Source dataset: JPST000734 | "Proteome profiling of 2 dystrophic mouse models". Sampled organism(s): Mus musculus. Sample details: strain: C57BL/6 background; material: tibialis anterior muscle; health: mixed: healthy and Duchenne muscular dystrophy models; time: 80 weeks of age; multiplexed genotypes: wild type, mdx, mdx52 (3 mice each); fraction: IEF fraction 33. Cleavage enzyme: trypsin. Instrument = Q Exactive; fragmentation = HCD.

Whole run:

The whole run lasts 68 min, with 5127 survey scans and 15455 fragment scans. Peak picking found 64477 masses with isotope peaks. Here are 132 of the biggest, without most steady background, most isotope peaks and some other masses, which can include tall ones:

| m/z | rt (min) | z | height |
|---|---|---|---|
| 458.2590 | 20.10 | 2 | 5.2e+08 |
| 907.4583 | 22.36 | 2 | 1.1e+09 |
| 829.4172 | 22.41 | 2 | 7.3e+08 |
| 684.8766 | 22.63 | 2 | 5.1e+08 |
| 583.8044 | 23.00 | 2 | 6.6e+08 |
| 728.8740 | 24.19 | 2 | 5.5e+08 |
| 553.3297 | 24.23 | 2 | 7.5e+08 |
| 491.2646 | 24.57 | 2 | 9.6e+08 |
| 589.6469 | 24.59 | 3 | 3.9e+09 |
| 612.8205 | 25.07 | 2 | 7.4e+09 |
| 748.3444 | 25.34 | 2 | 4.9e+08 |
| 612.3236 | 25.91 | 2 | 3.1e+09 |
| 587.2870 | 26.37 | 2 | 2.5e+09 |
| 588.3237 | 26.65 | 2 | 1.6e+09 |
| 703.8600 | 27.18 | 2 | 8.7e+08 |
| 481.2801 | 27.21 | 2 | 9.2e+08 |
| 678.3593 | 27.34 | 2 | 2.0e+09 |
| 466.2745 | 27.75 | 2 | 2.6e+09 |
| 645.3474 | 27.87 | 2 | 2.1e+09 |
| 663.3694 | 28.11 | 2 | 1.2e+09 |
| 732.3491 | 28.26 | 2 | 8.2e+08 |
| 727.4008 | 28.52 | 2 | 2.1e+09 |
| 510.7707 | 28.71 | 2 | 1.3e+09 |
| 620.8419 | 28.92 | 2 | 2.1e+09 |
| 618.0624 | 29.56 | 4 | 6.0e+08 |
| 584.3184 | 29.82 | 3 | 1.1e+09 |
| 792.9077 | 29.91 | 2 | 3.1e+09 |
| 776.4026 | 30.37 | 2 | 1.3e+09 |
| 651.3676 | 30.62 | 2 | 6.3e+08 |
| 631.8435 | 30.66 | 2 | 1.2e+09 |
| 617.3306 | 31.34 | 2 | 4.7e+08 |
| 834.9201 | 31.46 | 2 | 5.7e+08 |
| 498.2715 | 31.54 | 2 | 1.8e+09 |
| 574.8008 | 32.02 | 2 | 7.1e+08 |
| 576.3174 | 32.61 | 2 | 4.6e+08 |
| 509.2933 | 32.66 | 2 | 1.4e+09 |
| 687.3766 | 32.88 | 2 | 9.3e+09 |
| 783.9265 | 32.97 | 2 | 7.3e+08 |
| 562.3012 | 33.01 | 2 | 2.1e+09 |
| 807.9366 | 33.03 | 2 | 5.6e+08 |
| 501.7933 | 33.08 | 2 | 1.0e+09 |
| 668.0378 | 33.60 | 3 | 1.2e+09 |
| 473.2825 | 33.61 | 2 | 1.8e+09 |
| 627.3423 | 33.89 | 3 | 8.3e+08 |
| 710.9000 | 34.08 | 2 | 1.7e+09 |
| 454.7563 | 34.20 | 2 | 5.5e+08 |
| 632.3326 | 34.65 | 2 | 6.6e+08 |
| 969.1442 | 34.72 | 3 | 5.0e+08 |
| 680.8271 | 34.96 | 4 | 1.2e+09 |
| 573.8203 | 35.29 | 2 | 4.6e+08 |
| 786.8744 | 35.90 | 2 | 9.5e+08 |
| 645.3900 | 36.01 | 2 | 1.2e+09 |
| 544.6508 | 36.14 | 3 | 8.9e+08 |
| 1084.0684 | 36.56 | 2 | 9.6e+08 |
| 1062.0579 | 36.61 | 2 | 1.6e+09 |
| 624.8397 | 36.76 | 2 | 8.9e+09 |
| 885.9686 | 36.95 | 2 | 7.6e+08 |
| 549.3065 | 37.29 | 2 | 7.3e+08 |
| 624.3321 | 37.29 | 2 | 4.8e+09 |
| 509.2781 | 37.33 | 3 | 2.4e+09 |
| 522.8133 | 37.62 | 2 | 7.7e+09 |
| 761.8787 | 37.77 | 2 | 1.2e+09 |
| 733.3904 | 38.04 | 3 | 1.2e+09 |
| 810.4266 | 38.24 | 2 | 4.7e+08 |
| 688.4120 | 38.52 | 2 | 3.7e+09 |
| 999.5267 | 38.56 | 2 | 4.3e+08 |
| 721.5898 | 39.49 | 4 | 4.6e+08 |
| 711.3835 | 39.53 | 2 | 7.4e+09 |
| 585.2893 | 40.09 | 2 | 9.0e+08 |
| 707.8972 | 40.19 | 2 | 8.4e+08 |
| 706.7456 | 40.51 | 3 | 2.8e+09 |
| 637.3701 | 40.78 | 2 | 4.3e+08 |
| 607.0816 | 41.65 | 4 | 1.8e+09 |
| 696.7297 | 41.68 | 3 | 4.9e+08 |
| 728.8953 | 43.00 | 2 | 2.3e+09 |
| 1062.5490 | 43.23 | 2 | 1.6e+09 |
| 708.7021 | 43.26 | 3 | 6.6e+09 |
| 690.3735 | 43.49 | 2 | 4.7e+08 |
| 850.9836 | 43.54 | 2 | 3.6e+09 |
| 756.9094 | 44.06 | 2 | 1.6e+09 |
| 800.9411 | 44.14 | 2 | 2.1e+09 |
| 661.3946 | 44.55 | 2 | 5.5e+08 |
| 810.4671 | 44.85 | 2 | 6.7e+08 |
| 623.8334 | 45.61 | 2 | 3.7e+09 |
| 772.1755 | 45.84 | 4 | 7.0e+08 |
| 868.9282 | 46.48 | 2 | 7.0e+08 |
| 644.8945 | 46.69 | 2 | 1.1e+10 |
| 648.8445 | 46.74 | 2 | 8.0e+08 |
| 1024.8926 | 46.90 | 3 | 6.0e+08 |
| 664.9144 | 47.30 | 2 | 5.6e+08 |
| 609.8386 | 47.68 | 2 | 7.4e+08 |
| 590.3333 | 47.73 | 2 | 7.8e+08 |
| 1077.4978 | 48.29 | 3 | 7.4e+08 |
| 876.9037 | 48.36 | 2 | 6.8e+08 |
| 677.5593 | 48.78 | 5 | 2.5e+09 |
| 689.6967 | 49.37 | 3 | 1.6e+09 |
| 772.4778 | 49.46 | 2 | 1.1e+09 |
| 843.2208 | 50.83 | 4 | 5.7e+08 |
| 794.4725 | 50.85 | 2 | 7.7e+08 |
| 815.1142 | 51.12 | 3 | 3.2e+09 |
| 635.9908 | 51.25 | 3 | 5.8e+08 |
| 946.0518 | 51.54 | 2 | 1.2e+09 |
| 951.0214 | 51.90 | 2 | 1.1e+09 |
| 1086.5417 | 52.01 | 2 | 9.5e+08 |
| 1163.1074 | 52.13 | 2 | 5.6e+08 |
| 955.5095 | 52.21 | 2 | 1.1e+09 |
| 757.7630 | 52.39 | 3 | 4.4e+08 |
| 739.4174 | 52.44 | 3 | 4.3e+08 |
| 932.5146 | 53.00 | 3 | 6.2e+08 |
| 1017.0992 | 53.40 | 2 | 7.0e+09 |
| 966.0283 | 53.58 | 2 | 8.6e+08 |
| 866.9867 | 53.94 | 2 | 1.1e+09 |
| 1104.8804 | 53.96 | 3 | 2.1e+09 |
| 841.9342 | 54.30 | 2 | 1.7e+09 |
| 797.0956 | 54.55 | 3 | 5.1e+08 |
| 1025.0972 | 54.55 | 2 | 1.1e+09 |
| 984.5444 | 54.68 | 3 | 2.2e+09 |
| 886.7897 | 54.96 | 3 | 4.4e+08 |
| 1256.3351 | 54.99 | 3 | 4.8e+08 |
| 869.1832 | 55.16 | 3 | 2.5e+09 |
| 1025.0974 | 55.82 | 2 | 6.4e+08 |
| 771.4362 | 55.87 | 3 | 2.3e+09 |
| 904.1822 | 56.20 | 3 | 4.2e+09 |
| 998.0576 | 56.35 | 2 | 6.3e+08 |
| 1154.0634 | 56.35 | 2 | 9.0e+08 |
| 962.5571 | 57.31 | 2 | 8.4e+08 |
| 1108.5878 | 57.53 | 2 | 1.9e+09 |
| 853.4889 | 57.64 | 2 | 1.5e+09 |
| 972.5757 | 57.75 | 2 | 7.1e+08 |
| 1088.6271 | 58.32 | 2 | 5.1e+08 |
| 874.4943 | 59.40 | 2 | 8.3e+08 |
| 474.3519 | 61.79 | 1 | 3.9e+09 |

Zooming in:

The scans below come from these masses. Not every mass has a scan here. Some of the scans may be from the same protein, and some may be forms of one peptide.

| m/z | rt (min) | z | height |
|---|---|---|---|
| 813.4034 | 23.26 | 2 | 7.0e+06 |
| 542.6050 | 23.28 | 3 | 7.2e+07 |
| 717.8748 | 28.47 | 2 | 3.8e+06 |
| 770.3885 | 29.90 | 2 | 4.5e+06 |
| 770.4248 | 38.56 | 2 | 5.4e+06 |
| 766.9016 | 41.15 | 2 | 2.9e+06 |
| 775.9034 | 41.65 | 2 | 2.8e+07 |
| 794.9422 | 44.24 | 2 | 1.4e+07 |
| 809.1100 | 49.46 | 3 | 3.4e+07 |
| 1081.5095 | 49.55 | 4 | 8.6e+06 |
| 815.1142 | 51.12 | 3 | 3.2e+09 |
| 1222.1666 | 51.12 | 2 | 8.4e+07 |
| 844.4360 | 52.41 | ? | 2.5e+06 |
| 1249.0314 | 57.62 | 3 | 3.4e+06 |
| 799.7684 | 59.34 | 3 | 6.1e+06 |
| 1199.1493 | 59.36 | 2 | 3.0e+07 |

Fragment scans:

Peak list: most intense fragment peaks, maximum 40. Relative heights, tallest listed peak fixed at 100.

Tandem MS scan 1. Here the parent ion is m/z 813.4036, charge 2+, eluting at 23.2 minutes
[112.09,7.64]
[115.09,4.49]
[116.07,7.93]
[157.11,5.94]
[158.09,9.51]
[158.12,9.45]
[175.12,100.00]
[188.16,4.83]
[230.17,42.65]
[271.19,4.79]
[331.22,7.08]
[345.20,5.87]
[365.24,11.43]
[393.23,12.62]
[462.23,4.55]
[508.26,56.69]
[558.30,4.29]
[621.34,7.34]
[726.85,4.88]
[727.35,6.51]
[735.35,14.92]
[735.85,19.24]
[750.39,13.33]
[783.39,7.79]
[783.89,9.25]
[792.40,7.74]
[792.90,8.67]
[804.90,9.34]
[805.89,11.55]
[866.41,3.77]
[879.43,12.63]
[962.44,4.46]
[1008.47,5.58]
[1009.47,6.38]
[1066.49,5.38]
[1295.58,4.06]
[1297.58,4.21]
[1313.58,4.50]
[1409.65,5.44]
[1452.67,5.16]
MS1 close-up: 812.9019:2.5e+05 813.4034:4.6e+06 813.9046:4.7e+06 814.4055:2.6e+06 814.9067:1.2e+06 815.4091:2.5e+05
Labelled peaks:
175.12: y1 +R
331.22: y2 +R
393.23: b1 +[TMT6plex]-Y
508.26: b2 +D
621.34: b3 +I
750.39: b4 +E
879.43: b5 +E
1008.47: b6 +E
1295.58: b9 +GTE
157.11: y1-H2O
158.09: y1-NH3
365.24: a1
804.90: precursor-NH3++
112.09: imm R-NH3
230.17: tag ion
1009.47: b6 iso1
Top candidate: [TMT6plex]-YDIEEEGTERR (very strong, 99%)

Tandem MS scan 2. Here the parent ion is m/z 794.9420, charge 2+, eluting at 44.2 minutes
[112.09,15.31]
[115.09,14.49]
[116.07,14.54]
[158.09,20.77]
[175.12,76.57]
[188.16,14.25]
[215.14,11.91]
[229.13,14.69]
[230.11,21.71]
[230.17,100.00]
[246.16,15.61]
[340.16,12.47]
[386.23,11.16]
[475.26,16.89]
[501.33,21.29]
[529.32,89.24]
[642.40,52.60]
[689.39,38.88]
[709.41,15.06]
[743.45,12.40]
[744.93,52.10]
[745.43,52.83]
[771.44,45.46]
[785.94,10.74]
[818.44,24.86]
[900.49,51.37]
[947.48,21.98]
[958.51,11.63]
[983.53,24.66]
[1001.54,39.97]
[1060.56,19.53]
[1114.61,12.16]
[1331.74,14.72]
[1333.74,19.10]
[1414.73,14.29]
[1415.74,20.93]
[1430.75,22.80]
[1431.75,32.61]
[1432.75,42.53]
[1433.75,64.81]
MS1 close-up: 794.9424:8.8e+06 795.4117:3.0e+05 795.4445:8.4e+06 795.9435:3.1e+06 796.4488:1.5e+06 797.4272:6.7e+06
Labelled peaks:
175.12: y1 +R
246.16: y2 +A
475.26: y4 +TQ
689.39: y6 +TI
818.44: y7 +E
947.48: y8 +E
1060.56: y9 +L
529.32: b2 +[TMT6plex]-AK[Succinyl]
642.40: b3 +L
771.44: b4 +E
900.49: b5 +E
1001.54: b6 +T
1114.61: b7 +I
158.09: y1-NH3
229.13: y2-NH3
983.53: b6-H2O
501.33: a2
743.45: a4
785.94: precursor-H2O++
215.14: TI internal
230.11: TQ internal
112.09: imm R-NH3
230.17: tag ion
Top candidate: [TMT6plex]-AK[Succinyl]LEETITQAR (strong, 90%)

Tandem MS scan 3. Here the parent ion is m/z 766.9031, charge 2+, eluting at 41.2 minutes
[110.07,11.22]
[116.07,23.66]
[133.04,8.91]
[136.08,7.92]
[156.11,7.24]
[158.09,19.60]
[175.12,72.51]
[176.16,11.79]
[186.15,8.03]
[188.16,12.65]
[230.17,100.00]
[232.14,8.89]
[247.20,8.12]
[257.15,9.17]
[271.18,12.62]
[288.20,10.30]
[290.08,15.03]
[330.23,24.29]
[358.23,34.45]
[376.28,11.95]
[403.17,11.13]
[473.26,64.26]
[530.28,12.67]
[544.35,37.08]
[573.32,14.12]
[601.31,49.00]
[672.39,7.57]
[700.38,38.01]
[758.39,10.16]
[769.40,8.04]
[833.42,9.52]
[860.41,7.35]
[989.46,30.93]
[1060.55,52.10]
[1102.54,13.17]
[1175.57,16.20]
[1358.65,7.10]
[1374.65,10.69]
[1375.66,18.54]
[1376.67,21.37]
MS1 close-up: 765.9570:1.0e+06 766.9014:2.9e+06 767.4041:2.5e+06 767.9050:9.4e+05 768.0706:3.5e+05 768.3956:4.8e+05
Labelled peaks:
175.12: y1 +R
288.20: y2 +I
544.35: y4 +LE[Methyl]
833.42: y6 +C[Carbamidomethyl]E
1060.55: y9 +GAV
1175.57: y10 +D
358.23: b1 +[TMT6plex]-Q
473.26: b2 +D
530.28: b3 +G
601.31: b4 +A
700.38: b5 +V
860.41: b6 +C[Carbamidomethyl]
989.46: b7 +E
1102.54: b8 +L
158.09: y1-NH3
271.18: y2-NH3
330.23: a1
573.32: a4
672.39: a5
758.39: precursor-NH3++
257.15: LE[Methyl] internal
290.08: C[Carbamidomethyl]E internal
403.17: C[Carbamidomethyl]EL internal
133.04: imm C(cam)
230.17: tag ion
Top candidate: [TMT6plex]-QDGAVC[Carbamidomethyl]ELE[Methyl]IR (strong, 90%)

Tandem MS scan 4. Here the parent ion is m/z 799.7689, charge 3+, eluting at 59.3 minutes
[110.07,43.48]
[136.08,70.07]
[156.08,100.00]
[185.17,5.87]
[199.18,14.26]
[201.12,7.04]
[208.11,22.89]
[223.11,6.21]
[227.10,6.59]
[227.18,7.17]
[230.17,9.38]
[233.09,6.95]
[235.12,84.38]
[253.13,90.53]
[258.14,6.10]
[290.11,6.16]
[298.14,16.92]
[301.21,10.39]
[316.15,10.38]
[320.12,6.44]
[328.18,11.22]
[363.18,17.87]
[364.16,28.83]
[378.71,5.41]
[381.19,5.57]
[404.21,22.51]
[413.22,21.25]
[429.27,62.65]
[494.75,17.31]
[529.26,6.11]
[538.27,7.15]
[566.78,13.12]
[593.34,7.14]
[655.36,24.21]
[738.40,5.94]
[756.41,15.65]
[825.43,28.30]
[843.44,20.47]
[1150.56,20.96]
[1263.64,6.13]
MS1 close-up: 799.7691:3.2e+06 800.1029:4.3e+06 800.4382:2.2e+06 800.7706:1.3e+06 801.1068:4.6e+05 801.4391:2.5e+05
Labelled peaks:
156.08: y1 +H
253.13: y2 +P
381.19: y3 +Q
593.34: y5 +VL
301.21: b1 +[TMT6plex]-A
429.27: b2 +Q
655.36: b4 +PE
756.41: b5 +T
843.44: b6 +S
1150.56: b9 +YSG
1263.64: b10 +L
235.12: y2-H2O
363.18: y3-H2O
364.16: y3-NH3
738.40: b5-H2O
825.43: b6-H2O
199.18: LL-CO internal
201.12: SL internal
227.10: PE internal
227.18: LL internal
258.14: SGL internal
298.14: IDS-H2O internal
316.15: IDS internal
110.07: imm H
136.08: imm Y
230.17: tag ion
Top candidate: [TMT6plex]-AQPETSYSGLLIDSLVLQPH (very strong, 99%)

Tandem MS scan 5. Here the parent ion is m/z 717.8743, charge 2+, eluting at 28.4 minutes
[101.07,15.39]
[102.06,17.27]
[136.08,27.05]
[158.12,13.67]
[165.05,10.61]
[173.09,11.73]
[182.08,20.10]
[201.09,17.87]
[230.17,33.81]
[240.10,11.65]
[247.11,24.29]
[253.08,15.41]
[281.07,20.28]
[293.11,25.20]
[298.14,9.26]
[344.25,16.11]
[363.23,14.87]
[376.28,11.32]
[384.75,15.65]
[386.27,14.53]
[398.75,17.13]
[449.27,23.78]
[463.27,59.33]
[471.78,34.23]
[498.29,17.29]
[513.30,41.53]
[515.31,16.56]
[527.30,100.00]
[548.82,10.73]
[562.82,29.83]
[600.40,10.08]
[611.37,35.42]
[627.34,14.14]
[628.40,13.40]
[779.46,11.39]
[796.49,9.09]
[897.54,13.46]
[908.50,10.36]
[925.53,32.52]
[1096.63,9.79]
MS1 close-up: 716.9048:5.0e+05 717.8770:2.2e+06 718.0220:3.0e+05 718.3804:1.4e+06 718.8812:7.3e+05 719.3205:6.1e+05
Labelled peaks:
182.08: y1 +Y
386.27: b1 +[TMT6plex]-R
515.31: b2 +E
628.40: b3 +L
796.49: b5 +PA
398.75: b5++
925.53: b6 +E
463.27: b6++
527.30: b7++ +Q
562.82: b8++ +A
627.34: b9++ +E
293.11: y2-H2O
498.29: b2-NH3
611.37: b3-NH3
779.46: b5-NH3
908.50: b6-NH3
600.40: a3
897.54: a6
173.09: AE-CO internal
201.09: AE internal
298.14: PAE internal
101.07: imm Q
102.06: imm E
136.08: imm Y
230.17: tag ion
Top candidate: [TMT6plex]-RELPAEQAEY (very strong, 99%)

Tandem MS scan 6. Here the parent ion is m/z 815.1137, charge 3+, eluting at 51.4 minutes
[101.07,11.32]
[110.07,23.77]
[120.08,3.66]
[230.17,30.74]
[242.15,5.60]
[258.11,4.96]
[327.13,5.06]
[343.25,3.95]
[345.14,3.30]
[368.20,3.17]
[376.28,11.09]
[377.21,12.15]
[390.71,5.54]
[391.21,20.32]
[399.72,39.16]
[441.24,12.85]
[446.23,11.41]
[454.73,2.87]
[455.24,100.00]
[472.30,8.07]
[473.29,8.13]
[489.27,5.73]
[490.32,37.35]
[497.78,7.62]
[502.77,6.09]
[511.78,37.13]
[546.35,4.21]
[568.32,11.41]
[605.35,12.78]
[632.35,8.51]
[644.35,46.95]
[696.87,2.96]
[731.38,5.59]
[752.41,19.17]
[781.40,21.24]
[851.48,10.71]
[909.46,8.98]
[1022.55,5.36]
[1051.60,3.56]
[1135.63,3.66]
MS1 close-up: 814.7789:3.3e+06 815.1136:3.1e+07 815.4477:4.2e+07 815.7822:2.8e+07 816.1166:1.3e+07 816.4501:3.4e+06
Labelled peaks:
376.28: y1 +K[TMT6plex]
490.32: y2 +N
605.35: y3 +D
752.41: y4 +F
851.48: y5 +V
1051.60: y7 +SL
343.25: b1 +[TMT6plex]-L
472.30: b2 +E
644.35: b4 +GD
781.40: b5 +H
391.21: b5++
909.46: b6 +Q
455.24: b6++
1022.55: b7 +L
511.78: b7++
1135.63: b8 +L
568.32: b8++
632.35: b9++ +Q
696.87: b10++ +E
473.29: y2-NH3
446.23: b6-H2O++
502.77: b7-H2O++
731.38: b11-H2O++
242.15: QL internal
258.11: QE internal
327.13: QES-H2O internal
345.14: QES internal
101.07: imm Q
110.07: imm H
120.08: imm F
230.17: tag ion
Top candidate: [TMT6plex]-LEGDHQLLQESLVFDNK[TMT6plex] (very strong, 99%)

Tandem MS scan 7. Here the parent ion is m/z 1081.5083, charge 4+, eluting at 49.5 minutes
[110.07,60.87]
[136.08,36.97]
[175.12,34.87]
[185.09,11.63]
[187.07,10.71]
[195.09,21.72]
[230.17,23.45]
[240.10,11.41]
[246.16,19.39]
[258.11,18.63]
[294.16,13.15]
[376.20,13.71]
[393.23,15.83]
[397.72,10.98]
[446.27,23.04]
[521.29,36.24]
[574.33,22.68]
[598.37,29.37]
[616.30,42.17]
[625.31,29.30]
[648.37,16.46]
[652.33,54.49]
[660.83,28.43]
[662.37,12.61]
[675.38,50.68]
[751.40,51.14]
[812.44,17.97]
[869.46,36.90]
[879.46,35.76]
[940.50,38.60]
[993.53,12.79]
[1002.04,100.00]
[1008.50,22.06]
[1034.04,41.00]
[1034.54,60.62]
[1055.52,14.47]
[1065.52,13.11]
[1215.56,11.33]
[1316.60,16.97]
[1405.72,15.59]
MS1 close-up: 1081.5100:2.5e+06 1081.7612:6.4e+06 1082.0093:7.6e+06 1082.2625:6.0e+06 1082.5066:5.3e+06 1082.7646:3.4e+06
Labelled peaks:
175.12: y1 +R
246.16: y2 +A
446.27: y4 +SI
574.33: y5 +Q
675.38: y6 +T
812.44: y7 +H
869.46: y8 +G
940.50: y9 +A
1055.52: y10 +D
1215.56: y11 +C[Carbamidomethyl]
1316.60: y12 +T
393.23: b1 +[TMT6plex]-Y
521.29: b2 +Q
652.33: b3 +M
751.40: b4 +V
879.46: b5 +Q
1008.50: b6 +E
1065.52: b7 +G
397.72: y7-H2O++
1034.54: b17-H2O++
187.07: EG internal
195.09: HG internal
240.10: QE-H2O internal
258.11: QE internal
294.16: VHG internal
110.07: imm H
136.08: imm Y
230.17: tag ion
Top candidate: [TMT6plex]-YQMVQEGTTAELLVHGVEQEDAGEYTC[Carbamidomethyl]DAGHTQSIAR (very strong, 99%)

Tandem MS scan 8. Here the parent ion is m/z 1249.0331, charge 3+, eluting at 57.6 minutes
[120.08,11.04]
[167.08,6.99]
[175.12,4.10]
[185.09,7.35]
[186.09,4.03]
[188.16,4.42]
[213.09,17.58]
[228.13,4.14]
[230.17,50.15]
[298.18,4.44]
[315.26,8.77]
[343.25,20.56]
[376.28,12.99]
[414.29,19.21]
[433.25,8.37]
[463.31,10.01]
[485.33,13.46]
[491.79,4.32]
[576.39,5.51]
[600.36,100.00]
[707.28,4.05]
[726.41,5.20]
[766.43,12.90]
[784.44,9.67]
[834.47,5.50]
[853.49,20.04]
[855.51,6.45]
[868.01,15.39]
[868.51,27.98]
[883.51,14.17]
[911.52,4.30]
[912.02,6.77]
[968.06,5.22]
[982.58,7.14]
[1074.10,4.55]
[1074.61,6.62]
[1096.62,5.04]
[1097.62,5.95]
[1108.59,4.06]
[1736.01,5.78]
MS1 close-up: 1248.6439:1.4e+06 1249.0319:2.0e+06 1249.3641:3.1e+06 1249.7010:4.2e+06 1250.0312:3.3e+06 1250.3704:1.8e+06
Labelled peaks:
376.28: y1 +K[TMT6plex]
463.31: y2 +S
576.39: y3 +L
834.47: y5 +EE
868.01: y11++
911.52: y12++ +S
968.06: y13++ +I
1074.10: y15++ +PD
343.25: b1 +[TMT6plex]-L
414.29: b2 +A
485.33: b3 +A
600.36: b4 +D
784.44: b6 +PS
883.51: b7 +V
982.58: b8 +V
1096.62: b9 +N
766.43: b6-H2O
315.26: a1
855.51: a7
167.08: PS-H2O internal
185.09: PS internal
186.09: GQ internal
213.09: DP internal
228.13: NL internal
298.18: ISP internal
120.08: imm F
230.17: tag ion
868.51: y11++ iso1
912.02: y12++ iso1
1074.61: y15++ iso1
1097.62: b9 iso1
Top candidate: [TMT6plex]-LAADPSVVNLGQGFPDISPPSYVK[TMT6plex]EELSK[TMT6plex] (very strong, 99%)

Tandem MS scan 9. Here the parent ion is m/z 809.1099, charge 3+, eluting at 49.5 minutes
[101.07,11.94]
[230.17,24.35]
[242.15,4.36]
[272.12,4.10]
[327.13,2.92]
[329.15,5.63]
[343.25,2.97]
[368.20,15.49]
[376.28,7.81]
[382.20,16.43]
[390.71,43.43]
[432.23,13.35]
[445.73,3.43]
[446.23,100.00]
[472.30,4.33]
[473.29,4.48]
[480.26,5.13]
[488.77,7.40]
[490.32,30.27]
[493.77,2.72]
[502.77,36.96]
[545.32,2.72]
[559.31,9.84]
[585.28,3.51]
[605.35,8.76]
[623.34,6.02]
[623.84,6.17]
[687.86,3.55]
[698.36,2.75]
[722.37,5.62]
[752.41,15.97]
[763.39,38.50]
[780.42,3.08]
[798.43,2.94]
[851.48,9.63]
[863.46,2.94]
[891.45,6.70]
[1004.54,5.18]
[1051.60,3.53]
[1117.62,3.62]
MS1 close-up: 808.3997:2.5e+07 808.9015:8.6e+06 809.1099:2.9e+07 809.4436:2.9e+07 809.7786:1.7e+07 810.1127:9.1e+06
Relative to scan 6, the neutral mass is about 18.01 Da lighter. Shared peaks include scan 6's b1, b2, y1, y2, y3, y4, y5 and y7. Shifted by that mass, divided by the ion's charge: that scan's b5 to 763.39, b5++ to 382.20, b6 to 891.45, b6++ to 446.23, b7 to 1004.54.
Labelled peaks:
376.28: y1 +K[TMT6plex]
490.32: y2 +N
605.35: y3 +D
752.41: y4 +F
851.48: y5 +V
1051.60: y7 +SL
343.25: b1 +[TMT6plex]-L
472.30: b2 +E
763.39: b5 +GD[Dehydrated]H
382.20: b5++
891.45: b6 +Q
446.23: b6++
1004.54: b7 +L
502.77: b7++
1117.62: b8 +L
559.31: b8++
623.34: b9++ +Q
687.86: b10++ +E
473.29: y2-NH3
493.77: b7-H2O++
722.37: b11-H2O++
863.46: a6
242.15: QL internal
101.07: imm Q
230.17: tag ion
623.84: b9++ iso1
Top candidate: [TMT6plex]-LEGD[Dehydrated]HQLLQESLVFDNK[TMT6plex] (strong, 85%) or other (very weak, 15%)

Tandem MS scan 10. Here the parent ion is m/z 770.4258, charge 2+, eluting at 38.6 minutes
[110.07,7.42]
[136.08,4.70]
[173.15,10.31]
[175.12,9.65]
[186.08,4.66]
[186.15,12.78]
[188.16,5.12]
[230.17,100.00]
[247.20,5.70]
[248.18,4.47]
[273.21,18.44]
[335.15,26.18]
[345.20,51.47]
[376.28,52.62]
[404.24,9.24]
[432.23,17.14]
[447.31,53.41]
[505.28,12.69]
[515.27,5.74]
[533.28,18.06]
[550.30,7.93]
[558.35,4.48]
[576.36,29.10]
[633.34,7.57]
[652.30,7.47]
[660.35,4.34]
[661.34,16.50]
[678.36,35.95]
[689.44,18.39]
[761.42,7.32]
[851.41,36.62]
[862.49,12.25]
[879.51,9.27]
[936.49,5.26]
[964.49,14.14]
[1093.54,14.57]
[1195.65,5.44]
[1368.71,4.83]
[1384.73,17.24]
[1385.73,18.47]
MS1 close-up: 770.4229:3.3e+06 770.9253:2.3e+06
Labelled peaks:
376.28: y1 +K[TMT6plex]
447.31: y2 +A
576.36: y3 +E
689.44: y4 +L
879.51: y5 +W[Trp->Kynurenin]
1195.65: y8 +STQ
345.20: b1 +[TMT6plex]-D
432.23: b2 +S
533.28: b3 +T
661.34: b4 +Q
851.41: b5 +W[Trp->Kynurenin]
964.49: b6 +L
1093.54: b7 +E
558.35: y3-H2O
862.49: y5-NH3
515.27: b3-H2O
404.24: a2
505.28: a3
633.34: a4
936.49: a6
761.42: precursor-H2O++
230.17: tag ion
Top candidate: [TMT6plex]-DSTQW[Trp->Kynurenin]LEAK[TMT6plex] (strong, 90%)

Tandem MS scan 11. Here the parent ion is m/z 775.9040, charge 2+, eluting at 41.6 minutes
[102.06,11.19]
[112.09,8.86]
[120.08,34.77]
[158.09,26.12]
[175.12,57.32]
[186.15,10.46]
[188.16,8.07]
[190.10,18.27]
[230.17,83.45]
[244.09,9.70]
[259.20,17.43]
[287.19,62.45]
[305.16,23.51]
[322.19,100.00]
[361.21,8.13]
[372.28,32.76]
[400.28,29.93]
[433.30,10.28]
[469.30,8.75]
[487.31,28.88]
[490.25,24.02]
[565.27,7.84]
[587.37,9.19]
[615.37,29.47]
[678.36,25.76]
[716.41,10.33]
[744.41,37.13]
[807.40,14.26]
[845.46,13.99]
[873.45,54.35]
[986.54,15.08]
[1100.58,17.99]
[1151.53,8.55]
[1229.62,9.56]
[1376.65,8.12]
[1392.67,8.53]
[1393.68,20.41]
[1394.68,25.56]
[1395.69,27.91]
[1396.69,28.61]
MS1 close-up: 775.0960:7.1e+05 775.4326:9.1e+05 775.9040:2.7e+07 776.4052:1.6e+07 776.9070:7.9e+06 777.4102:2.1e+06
Labelled peaks:
175.12: y1 +R
322.19: y2 +F
565.27: y4 +NE
678.36: y5 +L
807.40: y6 +Q[Deamidated]
1151.53: y9 +SQE
287.19: b1 +[TMT6plex]-G
400.28: b2 +L
487.31: b3 +S
615.37: b4 +Q
744.41: b5 +E
873.45: b6 +Q[Deamidated]
986.54: b7 +L
1100.58: b8 +N
1229.62: b9 +E
158.09: y1-NH3
305.16: y2-NH3
469.30: b3-H2O
259.20: a1
372.28: a2
587.37: a4
716.41: a5
845.46: a6
244.09: NE internal
102.06: imm E
112.09: imm R-NH3
120.08: imm F
230.17: tag ion
Top candidate: [TMT6plex]-GLSQEQ[Deamidated]LNEFR (very strong, 99%)

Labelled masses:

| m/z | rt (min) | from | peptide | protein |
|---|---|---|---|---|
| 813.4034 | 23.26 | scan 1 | [TMT6plex]-YDIEEEGTERR | Obscn |
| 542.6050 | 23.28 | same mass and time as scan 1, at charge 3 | [TMT6plex]-YDIEEEGTERR | Obscn |
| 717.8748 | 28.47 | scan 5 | [TMT6plex]-RELPAEQAEY | Actn3 |
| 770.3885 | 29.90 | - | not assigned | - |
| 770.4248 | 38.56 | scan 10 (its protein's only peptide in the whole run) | [TMT6plex]-DSTQW[Trp->Kynurenin]LEAK[TMT6plex] | Dmd (rests on one peptide) |
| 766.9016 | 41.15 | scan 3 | [TMT6plex]-QDGAVC[Carbamidomethyl]ELE[Methyl]IR | Obscn |
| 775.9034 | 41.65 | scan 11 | [TMT6plex]-GLSQEQ[Deamidated]LNEFR | Actn3 |
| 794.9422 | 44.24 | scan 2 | [TMT6plex]-AK[Succinyl]LEETITQAR | Cacna2d1 |
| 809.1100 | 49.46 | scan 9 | [TMT6plex]-LEGD[Dehydrated]HQLLQESLVFDNK[TMT6plex] | Actn3 |
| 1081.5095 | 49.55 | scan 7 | [TMT6plex]-YQMVQEGTTAELLVHGVEQEDAGEYTC[Carbamidomethyl]DAGHTQSIAR | Obscn |
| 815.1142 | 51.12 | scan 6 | [TMT6plex]-LEGDHQLLQESLVFDNK[TMT6plex] | Actn3 |
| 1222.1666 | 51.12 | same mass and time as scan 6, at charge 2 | [TMT6plex]-LEGDHQLLQESLVFDNK[TMT6plex] | Actn3 |
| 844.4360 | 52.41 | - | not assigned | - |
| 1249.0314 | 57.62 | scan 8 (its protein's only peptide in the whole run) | [TMT6plex]-LAADPSVVNLGQGFPDISPPSYVK[TMT6plex]EELSK[TMT6plex] | Kyat3 (rests on one peptide) |
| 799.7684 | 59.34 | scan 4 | [TMT6plex]-AQPETSYSGLLIDSLVLQPH | Lamb2 |
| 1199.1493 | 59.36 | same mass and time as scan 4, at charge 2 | [TMT6plex]-AQPETSYSGLLIDSLVLQPH | Lamb2 |

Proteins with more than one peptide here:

- Scans 1, 3 and 7: 3 peptides of Obscurin (Obscn, A2AAJ9). These scans cover residues 376-386, 4795-4805 and 4969-5005 of its 8886 residues.
- Scans 5, 6, 9 and 11: 3 peptides of Alpha-actinin-3 (Actn3, O88990). These scans cover residues 701-717, 755-765 and 858-867 of its 900 residues.